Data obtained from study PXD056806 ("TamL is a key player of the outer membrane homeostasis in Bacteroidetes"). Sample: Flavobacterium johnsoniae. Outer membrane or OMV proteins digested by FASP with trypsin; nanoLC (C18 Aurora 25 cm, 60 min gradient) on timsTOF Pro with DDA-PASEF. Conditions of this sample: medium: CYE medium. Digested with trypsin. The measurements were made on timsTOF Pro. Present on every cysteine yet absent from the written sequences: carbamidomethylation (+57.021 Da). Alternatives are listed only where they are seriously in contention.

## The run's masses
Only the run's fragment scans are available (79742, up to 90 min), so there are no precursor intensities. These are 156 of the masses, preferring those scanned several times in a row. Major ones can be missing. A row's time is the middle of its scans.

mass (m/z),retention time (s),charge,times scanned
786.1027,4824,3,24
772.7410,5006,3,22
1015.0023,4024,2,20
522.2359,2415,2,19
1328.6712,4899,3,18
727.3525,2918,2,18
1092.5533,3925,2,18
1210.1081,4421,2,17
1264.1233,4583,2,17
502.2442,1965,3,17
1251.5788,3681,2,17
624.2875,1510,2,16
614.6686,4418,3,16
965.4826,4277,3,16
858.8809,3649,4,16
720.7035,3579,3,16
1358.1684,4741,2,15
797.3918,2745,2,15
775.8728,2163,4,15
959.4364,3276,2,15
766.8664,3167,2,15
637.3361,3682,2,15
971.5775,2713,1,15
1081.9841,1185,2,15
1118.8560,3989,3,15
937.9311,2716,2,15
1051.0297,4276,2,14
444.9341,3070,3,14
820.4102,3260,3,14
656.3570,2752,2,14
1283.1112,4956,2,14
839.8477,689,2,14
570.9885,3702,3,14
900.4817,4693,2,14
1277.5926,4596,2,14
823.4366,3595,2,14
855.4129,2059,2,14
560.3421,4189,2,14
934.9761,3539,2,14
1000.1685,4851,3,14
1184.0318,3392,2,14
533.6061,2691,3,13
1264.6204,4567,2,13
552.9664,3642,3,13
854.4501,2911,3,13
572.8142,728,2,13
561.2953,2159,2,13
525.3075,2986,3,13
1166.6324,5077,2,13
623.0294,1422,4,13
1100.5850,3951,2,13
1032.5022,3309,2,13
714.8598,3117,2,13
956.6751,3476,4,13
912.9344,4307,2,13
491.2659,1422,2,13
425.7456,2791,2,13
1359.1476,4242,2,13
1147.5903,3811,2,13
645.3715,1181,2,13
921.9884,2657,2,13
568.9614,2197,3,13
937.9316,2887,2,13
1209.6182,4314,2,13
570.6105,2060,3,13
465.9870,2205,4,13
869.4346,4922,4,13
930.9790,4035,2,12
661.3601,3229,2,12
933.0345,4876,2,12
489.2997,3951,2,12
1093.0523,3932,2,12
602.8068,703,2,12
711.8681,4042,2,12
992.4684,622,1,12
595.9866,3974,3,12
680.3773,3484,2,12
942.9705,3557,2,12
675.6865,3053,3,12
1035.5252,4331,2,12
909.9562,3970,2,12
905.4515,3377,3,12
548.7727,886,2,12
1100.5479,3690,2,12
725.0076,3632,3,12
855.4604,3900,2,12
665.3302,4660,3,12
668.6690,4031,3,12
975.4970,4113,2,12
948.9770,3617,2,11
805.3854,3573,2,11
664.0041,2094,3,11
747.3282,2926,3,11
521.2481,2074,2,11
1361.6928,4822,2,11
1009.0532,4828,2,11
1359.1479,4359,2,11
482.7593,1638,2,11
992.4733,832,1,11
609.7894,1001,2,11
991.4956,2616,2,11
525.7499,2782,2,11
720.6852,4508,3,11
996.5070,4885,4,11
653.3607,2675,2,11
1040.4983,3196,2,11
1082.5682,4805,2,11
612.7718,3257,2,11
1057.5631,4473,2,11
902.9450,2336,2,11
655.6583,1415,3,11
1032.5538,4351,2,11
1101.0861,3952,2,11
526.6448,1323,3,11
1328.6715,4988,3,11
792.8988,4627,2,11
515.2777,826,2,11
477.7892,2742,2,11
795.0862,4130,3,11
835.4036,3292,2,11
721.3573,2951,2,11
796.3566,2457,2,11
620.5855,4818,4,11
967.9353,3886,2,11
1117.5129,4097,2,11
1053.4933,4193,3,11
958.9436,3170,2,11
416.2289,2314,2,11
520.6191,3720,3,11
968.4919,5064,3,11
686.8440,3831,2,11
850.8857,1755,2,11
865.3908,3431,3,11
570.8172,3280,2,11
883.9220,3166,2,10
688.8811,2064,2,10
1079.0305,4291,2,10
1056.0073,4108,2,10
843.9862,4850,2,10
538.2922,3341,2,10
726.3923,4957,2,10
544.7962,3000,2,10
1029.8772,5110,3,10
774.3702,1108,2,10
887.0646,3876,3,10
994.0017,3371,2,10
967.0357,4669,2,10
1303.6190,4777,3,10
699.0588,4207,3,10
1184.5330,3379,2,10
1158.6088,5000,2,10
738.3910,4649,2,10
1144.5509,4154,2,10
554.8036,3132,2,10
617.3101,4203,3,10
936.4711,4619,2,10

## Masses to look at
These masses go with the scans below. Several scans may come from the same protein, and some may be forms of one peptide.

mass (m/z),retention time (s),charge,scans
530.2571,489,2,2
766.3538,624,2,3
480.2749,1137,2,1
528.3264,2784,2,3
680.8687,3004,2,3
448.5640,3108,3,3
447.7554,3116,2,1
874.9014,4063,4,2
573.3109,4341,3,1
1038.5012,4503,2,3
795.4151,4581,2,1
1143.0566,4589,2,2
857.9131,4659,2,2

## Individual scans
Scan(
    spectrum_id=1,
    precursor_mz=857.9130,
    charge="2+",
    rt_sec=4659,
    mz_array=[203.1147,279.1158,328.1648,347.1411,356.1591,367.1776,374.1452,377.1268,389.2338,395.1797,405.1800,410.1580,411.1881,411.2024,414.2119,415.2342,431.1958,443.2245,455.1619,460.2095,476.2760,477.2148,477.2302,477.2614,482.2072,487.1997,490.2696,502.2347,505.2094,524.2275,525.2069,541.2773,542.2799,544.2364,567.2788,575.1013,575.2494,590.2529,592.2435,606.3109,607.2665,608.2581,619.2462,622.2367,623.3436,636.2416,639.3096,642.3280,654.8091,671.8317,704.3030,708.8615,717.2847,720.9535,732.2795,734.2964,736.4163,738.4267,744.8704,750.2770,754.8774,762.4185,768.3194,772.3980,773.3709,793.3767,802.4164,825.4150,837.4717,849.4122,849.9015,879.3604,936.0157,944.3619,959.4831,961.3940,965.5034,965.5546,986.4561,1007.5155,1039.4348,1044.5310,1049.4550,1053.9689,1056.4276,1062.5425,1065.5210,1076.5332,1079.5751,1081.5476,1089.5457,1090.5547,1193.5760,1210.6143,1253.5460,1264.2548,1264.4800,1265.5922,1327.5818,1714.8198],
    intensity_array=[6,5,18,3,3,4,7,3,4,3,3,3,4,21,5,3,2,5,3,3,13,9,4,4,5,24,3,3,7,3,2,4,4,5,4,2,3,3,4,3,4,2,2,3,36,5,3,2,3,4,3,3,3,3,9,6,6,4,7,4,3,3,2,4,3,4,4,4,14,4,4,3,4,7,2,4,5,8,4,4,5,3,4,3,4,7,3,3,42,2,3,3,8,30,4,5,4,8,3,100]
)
Ions assigned:
ion	m/z
y3 +ELK	389.2338
y4 +S	476.2760
y5 +F	623.3436
y6 +L	736.4163
y7 +T	837.4717
y9 +NQ	1079.5751
y10 +M	1210.6143
y12++ +FM	744.8704
y13++ +P	793.3767
b4	505.2094
b5 +M	636.2416
y5-NH3	606.3109
y9-NH3	1062.5425
y10-NH3	1193.5760
b3-H2O	356.1591
b4-H2O	487.1997
b6-H2O	732.2795
b8-H2O	961.3940
a4	477.2148
a5	608.2581
precursor-NH3++	849.4122
precursor	1714.8198
internal FMM	410.1580
internal QTLF	490.2696
Proposed peptides:
#1 EPFMMNQTLFSELK (confidence 99%)

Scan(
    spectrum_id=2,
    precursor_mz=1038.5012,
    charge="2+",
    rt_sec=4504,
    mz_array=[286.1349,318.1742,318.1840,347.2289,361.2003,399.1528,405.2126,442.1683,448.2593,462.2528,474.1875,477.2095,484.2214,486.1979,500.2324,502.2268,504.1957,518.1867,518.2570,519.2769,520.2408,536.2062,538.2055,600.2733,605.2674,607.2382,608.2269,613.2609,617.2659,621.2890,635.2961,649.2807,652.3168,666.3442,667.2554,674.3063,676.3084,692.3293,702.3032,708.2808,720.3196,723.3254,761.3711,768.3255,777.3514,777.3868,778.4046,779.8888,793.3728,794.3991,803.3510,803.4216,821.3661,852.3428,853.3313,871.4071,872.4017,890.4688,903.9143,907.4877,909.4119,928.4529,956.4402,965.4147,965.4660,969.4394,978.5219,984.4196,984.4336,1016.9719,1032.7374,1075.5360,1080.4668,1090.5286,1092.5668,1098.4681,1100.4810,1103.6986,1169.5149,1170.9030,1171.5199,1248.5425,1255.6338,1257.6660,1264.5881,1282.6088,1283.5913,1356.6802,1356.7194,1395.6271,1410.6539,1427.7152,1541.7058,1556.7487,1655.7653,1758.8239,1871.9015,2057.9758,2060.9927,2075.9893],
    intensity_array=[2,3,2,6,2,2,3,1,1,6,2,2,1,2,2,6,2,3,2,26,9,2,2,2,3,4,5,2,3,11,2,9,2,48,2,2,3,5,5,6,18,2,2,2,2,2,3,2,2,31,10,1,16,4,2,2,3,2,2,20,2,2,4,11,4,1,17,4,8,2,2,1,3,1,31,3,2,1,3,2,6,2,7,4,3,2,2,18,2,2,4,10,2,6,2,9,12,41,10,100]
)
Ions assigned:
ion	m/z
y3 +LSK	347.2289
y4 +D	462.2528
y5 +G	519.2769
y6 +F	666.3442
y7 +Q	794.3991
y8 +L	907.4877
y9 +A	978.5219
y10 +N	1092.5668
y11 +Y	1255.6338
y12 +T	1356.6802
y13 +A	1427.7152
y14 +E	1556.7487
y16 +SD	1758.8239
y17 +I	1871.9015
b3 +GFI	318.1840
b4 +S	405.2126
b5 +D	520.2408
b6 +E	649.2807
b7 +A	720.3196
b8 +T	821.3661
b9 +Y	984.4336
b10 +N	1098.4681
b11 +A	1169.5149
b12 +L	1282.6088
b13 +Q	1410.6539
y7-NH3	777.3868
y8-NH3	890.4688
y10-NH3	1075.5360
y16-NH3++	871.4071
b5-H2O	502.2268
b7-H2O	702.3032
b8-H2O	803.3510
b10-H2O	1080.4668
b12-H2O	1264.5881
a6	621.2890
a7	692.3293
a8	793.3728
a9	956.4402
precursor	2075.9893
Proposed peptides:
#1 GFISDEATYNALQFGDLSK (confidence 99%)

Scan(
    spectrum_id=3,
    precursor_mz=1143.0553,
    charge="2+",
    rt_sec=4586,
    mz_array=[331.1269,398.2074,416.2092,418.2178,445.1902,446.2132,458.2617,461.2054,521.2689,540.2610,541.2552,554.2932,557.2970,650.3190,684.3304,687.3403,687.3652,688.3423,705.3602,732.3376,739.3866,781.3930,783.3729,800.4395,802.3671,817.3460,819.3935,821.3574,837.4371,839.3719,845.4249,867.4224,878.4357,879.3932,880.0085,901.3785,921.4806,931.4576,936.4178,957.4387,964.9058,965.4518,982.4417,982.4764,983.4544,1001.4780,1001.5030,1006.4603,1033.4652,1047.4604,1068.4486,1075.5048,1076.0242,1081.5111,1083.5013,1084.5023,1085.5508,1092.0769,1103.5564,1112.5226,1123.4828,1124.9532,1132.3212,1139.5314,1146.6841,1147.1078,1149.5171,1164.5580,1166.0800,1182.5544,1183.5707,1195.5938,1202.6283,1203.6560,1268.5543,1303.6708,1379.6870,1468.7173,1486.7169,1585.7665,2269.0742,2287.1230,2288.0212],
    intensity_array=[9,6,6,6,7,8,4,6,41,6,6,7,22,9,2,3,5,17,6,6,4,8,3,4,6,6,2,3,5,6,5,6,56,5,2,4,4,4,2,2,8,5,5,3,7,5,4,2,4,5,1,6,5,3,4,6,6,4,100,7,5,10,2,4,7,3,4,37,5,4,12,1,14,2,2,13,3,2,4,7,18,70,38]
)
Ions assigned:
ion	m/z
y4	521.2689
y5 +Y	684.3304
y6 +P	781.3930
y7 +P	878.4357
y9 +PQ	1103.5564
y10 +V	1202.6283
y11 +T	1303.6708
b3 +TDN	331.1269
b5 +LL	557.2970
b7 +FD	819.3935
b8 +Y	982.4417
b9 +T	1083.5013
b10 +V	1182.5544
b5-NH3	540.2610
b6-NH3	687.3403
b7-NH3	802.3671
b10-H2O	1164.5580
b13-H2O	1486.7169
internal PPYPYN	732.3376
Proposed peptides:
#1 TDNLLFDYTVPQPPYPYNK (confidence 99%)

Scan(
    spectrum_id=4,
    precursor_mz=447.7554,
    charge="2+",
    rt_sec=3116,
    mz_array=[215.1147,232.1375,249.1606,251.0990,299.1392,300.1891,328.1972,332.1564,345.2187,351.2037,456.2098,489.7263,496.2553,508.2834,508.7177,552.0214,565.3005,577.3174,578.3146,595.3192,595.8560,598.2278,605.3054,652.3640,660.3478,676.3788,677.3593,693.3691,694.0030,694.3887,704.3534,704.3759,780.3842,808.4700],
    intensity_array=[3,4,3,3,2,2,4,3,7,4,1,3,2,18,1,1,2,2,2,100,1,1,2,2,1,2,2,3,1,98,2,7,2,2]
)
Ions assigned:
ion	m/z
y2 +GR	232.1375
y3 +L	345.2187
y4 +Y	508.2834
y5 +S	595.3192
y6 +V	694.3887
b3 +SLV	300.1891
y2-NH3	215.1147
y3-NH3	328.1972
y5-H2O	577.3174
y6-H2O	676.3788
y6-NH3	677.3593
internal SY	251.0990
Proposed peptides:
#1 SLVSYLGR (confidence 99%)

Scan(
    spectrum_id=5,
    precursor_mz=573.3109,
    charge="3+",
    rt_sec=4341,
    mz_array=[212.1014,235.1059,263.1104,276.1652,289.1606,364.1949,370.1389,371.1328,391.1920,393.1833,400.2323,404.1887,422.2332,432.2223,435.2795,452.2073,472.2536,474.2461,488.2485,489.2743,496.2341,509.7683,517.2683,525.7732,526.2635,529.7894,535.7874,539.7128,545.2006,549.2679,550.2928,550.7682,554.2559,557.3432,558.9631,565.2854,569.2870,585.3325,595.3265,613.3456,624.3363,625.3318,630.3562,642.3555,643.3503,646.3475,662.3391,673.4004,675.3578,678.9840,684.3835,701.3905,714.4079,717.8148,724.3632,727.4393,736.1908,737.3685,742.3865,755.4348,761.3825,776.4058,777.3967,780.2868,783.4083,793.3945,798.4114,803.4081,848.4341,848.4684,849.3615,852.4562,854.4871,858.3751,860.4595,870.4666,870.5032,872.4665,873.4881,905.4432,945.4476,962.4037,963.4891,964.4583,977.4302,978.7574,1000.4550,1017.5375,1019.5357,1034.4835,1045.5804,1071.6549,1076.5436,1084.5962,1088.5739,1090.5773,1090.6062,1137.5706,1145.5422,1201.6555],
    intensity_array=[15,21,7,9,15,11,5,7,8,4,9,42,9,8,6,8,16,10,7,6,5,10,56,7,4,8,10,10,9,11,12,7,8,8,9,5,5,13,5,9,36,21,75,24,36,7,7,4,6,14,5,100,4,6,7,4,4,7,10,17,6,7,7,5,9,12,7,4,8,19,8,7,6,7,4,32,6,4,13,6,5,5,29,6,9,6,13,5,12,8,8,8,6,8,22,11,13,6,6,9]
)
Ions assigned:
ion	m/z
y2 +NR	289.1606
y3 +D	404.1887
y4 +L	517.2683
y5 +L	630.3562
y6 +A	701.3905
y7 +F	848.4684
y8 +D	963.4891
b4	472.2536
b5 +I	585.3325
b6 +G	642.3555
b7 +L	755.4348
b8 +D	870.4666
b9 +F	1017.5375
b10 +A	1088.5739
b11 +L	1201.6555
y9-H2O++	529.7894
b6-H2O	624.3363
b6-NH3	625.3318
b8-H2O	852.4562
b10-H2O++	535.7874
a5	557.3432
Proposed peptides:
#1 KQTNIGLDFALLDNR (confidence 50%)
#2 KQTNLGLDFALLDNR (confidence 50%)
I/L variants: identical fragment masses.

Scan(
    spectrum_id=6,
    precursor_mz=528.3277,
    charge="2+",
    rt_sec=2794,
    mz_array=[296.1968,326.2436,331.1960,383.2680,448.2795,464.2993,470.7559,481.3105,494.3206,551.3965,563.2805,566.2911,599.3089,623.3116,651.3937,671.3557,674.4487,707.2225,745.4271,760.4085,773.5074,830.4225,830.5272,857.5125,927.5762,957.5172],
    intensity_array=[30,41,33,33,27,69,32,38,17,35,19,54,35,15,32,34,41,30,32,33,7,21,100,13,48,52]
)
Ions assigned:
ion	m/z
y4	448.2795
y6 +II	674.4487
y7 +V	773.5074
y8 +G	830.5272
y9 +P	927.5762
y9++	464.2993
y3-H2O	331.1960
internal VII	326.2436
Proposed peptides:
#1 GAPGVIIVTTK (confidence 99%)

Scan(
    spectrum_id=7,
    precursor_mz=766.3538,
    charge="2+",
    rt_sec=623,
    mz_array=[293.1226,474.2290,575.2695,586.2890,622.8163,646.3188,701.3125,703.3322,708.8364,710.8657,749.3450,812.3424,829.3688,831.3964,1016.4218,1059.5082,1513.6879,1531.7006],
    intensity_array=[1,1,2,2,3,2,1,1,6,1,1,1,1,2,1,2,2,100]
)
Ions assigned:
ion	m/z
y4	474.2290
y5 +T	575.2695
y6 +A	646.3188
y7 +G	703.3322
y8 +Q	831.3964
y10 +ID	1059.5082
y12++ +GK	622.8163
y14++ +GD	708.8364
b6	586.2890
b7 +D	701.3125
b8 +Q	829.3688
b8-NH3	812.3424
precursor	1531.7006
Proposed peptides:
#1 DGDGKIDQGATSPDR (confidence 99%)

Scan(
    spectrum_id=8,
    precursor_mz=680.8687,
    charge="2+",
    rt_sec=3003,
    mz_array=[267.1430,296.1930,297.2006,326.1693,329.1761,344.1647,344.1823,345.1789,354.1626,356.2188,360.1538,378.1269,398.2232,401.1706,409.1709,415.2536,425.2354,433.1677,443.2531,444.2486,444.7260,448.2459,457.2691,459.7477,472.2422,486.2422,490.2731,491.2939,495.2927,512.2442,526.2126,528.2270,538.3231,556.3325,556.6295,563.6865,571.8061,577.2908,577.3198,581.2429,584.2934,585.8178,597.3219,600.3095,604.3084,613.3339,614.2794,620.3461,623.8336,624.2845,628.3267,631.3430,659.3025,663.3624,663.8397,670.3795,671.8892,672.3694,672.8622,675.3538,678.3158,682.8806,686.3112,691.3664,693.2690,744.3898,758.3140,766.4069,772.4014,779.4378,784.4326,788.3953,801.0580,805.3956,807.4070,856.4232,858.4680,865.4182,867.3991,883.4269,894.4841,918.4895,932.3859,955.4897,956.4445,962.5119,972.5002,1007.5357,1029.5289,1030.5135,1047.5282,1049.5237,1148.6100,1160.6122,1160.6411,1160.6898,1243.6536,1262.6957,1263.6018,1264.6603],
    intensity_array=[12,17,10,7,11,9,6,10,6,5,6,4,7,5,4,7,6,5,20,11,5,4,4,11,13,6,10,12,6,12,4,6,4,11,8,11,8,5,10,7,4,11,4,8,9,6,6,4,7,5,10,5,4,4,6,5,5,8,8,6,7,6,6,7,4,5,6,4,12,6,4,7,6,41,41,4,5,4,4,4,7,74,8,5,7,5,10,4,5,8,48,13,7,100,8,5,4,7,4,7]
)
Ions assigned:
ion	m/z
y5	577.3198
y6 +N	691.3664
y7 +N	805.3956
y8 +L	918.4895
y8++	459.7477
y9 +E	1047.5282
y10 +L	1160.6122
y11++ +T	631.3430
b4	443.2531
b5 +L	556.3325
b6 +N	670.3795
b7 +N	784.4326
b9 +ST	972.5002
y9-H2O	1029.5289
y9-NH3	1030.5135
y10-H2O++	571.8061
y11-H2O	1243.6536
b3-H2O	296.1930
b4-H2O	425.2354
b5-H2O	538.3231
b7-H2O	766.4069
b9-NH3	955.4897
a4	415.2536
precursor-NH3++	672.3694
internal TLE-H2O	326.1693
internal TLE	344.1823
internal LEL	356.2188
internal TLEL	457.2691
Proposed peptides:
#1 VTLELNNSTIEK (confidence 99%)

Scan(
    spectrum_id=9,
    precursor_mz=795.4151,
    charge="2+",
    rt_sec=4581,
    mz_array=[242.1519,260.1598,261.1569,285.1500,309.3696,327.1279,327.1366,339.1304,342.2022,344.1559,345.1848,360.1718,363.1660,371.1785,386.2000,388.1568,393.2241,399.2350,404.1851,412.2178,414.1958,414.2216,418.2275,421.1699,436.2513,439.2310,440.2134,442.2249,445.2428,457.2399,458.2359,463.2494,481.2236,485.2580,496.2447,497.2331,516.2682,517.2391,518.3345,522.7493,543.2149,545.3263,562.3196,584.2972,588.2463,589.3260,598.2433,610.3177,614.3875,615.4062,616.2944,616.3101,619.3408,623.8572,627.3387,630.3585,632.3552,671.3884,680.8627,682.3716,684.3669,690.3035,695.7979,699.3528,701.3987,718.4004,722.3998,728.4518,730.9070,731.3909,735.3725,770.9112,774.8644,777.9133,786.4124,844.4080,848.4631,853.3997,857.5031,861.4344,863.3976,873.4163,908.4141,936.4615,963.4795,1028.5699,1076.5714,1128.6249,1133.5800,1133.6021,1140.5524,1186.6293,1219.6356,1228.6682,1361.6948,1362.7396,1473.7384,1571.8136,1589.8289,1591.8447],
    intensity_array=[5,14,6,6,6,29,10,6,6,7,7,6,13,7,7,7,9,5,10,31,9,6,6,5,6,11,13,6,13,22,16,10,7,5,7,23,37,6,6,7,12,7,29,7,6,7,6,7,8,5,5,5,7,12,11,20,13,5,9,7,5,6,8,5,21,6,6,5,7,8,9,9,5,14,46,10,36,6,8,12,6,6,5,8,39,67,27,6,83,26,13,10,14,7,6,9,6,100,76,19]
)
Ions assigned:
ion	m/z
y3 +DNR	404.1851
y5 +LL	630.3585
y6 +A	701.3987
y7 +F	848.4631
y8 +D	963.4795
y9 +L	1076.5714
y10 +G	1133.6021
y12++ +NI	680.8627
y13++ +T	731.3909
b3 +QTN	344.1559
b4 +I	457.2399
b6 +GL	627.3387
b11	1186.6293
y6-NH3	684.3669
y11-H2O	1228.6682
b3-NH3	327.1279
b4-H2O	439.2310
b4-NH3	440.2134
b5-H2O	496.2447
b5-NH3	497.2331
b6-NH3	610.3177
precursor-H2O++	786.4124
precursor	1589.8289
internal LLD	342.2022
internal TNIG	386.2000
Proposed peptides:
#1 QTNIGLDFALLDNR (confidence 50%)
#2 QTNLGLDFALLDNR (confidence 50%)
I/L variants: identical fragment masses.

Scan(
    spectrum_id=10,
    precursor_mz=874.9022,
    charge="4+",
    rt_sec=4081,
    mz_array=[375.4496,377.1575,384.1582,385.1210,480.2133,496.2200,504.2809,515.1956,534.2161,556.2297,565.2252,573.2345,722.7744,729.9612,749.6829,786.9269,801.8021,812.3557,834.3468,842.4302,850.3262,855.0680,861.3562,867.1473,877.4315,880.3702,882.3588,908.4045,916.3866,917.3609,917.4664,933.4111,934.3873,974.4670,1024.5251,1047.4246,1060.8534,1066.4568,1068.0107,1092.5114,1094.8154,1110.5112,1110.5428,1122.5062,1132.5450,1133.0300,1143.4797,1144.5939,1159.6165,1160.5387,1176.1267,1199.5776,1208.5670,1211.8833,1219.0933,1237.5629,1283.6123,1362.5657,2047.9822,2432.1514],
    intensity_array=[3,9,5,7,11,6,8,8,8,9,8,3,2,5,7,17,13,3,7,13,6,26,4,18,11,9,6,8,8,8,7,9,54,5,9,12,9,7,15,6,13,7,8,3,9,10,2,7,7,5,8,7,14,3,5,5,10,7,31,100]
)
Ions assigned:
ion	m/z
y4	504.2809
y18	2047.9822
y19++ +S	1068.0107
y22 +PAE	2432.1514
y23+++ +M	855.0680
b4	480.2133
b8	934.3873
b12	1362.5657
b5-NH3	534.2161
b8-H2O	916.3866
b8-NH3	917.3609
b9-H2O	1047.4246
internal GYY	384.1582
internal GYYM	515.1956
Proposed peptides:
#1 TNYTAGYYMPAESTDFNAVEQHGFANIDNKK (confidence 60%)

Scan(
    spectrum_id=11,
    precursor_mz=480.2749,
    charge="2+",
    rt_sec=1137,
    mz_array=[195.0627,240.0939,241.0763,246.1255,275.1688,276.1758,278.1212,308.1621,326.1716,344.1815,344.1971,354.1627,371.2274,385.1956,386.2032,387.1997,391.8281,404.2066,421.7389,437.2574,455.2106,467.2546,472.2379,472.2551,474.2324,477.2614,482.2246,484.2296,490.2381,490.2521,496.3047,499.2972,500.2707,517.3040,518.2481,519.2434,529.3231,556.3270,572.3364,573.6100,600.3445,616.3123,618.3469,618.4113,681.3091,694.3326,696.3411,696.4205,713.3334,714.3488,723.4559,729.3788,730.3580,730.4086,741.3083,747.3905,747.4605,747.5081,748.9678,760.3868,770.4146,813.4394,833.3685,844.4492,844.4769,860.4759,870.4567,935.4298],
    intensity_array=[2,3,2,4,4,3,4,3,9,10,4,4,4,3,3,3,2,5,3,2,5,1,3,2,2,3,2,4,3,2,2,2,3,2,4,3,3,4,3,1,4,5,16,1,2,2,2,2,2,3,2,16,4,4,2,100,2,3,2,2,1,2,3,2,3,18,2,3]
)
Ions assigned:
ion	m/z
y2 +QK	275.1688
y3 +E	404.2066
y4 +I	517.3040
y5 +T	618.3469
y6 +E	747.3905
y7 +I	860.4759
b5	556.3270
b7 +EQ	813.4394
y3-H2O	386.2032
y4-H2O	499.2972
y4-NH3	500.2707
y5-H2O	600.3445
y6-H2O	729.3788
y6-NH3	730.3580
y7-H2O++	421.7389
internal IET-H2O	326.1716
internal IET	344.1815
internal TIEQ	472.2379
Proposed peptides:
#1 VIETIEQK (confidence 99%)

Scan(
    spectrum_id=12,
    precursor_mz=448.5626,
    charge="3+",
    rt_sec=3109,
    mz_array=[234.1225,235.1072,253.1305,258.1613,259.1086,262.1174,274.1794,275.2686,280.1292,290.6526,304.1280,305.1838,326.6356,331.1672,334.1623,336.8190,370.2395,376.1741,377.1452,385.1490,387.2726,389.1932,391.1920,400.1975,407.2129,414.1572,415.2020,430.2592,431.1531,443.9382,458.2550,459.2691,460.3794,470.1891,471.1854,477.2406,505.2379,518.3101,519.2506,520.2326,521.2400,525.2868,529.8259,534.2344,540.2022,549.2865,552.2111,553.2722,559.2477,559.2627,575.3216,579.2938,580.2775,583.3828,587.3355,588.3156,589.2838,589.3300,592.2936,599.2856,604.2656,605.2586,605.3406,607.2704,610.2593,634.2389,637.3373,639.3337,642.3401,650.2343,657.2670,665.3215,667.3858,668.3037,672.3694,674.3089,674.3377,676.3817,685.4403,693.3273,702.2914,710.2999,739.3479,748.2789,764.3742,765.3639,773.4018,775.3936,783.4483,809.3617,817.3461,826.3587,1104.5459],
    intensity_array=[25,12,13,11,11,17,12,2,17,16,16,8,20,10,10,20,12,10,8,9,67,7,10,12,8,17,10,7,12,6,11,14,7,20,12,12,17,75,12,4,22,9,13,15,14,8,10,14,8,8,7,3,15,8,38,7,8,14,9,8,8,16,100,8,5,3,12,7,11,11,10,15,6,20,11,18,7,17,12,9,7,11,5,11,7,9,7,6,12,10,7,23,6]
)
Ions assigned:
ion	m/z
y3 +LVR	387.2726
y4 +M	518.3101
y5 +S	605.3406
y6 +A	676.3817
b4	553.2722
b5 +D	668.3037
b6 +A	739.3479
b7 +S	826.3587
y3-NH3	370.2395
y5-H2O	587.3355
y5-NH3	588.3156
y7-H2O	773.4018
b7-NH3	809.3617
internal NFD	377.1452
internal KNFD	505.2379
Proposed peptides:
#1 YKNFDASMLVR (confidence 99%)

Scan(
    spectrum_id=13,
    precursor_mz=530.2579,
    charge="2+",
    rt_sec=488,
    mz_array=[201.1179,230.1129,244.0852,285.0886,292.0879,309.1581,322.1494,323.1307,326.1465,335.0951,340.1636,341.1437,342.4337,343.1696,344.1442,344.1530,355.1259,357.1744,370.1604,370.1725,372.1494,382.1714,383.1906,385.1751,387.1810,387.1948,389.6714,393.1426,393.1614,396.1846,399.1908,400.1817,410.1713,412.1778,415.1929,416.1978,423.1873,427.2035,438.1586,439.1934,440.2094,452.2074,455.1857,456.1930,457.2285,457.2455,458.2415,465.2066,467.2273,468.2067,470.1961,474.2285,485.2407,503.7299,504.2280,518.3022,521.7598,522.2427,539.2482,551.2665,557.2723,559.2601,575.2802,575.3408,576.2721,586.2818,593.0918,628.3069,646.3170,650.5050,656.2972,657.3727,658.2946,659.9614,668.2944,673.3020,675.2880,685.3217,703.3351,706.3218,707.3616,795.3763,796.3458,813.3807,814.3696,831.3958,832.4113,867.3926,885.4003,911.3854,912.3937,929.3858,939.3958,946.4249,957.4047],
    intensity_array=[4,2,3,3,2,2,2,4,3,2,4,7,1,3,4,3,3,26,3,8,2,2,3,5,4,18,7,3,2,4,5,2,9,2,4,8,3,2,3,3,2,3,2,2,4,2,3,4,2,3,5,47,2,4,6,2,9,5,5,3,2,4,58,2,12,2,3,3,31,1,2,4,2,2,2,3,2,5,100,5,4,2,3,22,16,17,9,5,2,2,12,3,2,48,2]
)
Against scan 7, this peptide measures about 472.19 Da lighter. The peaks in common include scan 7's y4, y5, y6, y7 and y8. Moved by the same mass: that scan's b8 to 357.1744 (b3 here).
Ions assigned:
ion	m/z
y3 +PDR	387.1948
y4 +S	474.2285
y5 +T	575.2802
y6 +A	646.3170
y7 +G	703.3351
y8 +Q	831.3958
y8++	416.1978
y9 +D	946.4249
b3 +IDQ	357.1744
b5 +GA	485.2407
b6 +T	586.2818
b7 +S	673.3020
b9 +PD	885.4003
y3-NH3	370.1725
y5-H2O	557.2723
y6-H2O	628.3069
y7-H2O	685.3217
y7-H2O++	343.1696
y8-H2O	813.3807
y8-NH3	814.3696
y9-NH3	929.3858
y9-NH3++	465.2066
b4-H2O	396.1846
b5-H2O	467.2273
b5-NH3	468.2067
b7-NH3	656.2972
b9-H2O	867.3926
internal GAT	230.1129
internal DQGA	372.1494
Proposed peptides:
#1 IDQGATSPDR (confidence 99%)

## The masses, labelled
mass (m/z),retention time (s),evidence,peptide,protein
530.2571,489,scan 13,IDQGATSPDR,SusC-like TonB-dependent receptor (A5FKM4)
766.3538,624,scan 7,DGDGKIDQGATSPDR,SusC-like TonB-dependent receptor (A5FKM4)
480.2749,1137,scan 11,VIETIEQK,SusC-like TonB-dependent receptor (A5FKM4)
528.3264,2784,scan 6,GAPGVIIVTTK,SusC-like TonB-dependent receptor (A5FKM4)
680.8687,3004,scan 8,VTLELNNSTIEK,SusC-like TonB-dependent receptor (A5FKM4)
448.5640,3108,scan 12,YKNFDASMLVR,SusC-like TonB-dependent receptor (A5FKM4)
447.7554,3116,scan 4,SLVSYLGR,SusC-like TonB-dependent receptor (A5FKM4)
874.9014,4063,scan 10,TNYTAGYYMPAESTDFNAVEQHGFANIDNKK (uncertain),"SusC-like TonB-dependent receptor (A5FKM4), if the peptide is right"
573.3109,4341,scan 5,KQTNIGLDFALLDNR (I or L uncertain),SusC-like TonB-dependent receptor (A5FKM4)
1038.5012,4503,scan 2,GFISDEATYNALQFGDLSK,SusC-like TonB-dependent receptor (A5FKM4)
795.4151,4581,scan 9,QTNIGLDFALLDNR (I or L uncertain),SusC-like TonB-dependent receptor (A5FKM4)
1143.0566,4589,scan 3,TDNLLFDYTVPQPPYPYNK,SusC-like TonB-dependent receptor (A5FKM4)
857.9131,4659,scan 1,EPFMMNQTLFSELK,SusC-like TonB-dependent receptor (A5FKM4)

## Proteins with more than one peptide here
- Scans 1, 2, 3, 4, 5, 6, 7, 8, 9, 11, 12 and 13: 12 peptides of SusC-like TonB-dependent receptor (Fjoh_1213, A5FKM4). These scans cover residues 46-65, 325-335, 625-643, 657-664, 708-721, 776-790, 802-820, 917-931 and 951-961 of its 1090 residues. Scan 10 may belong here too.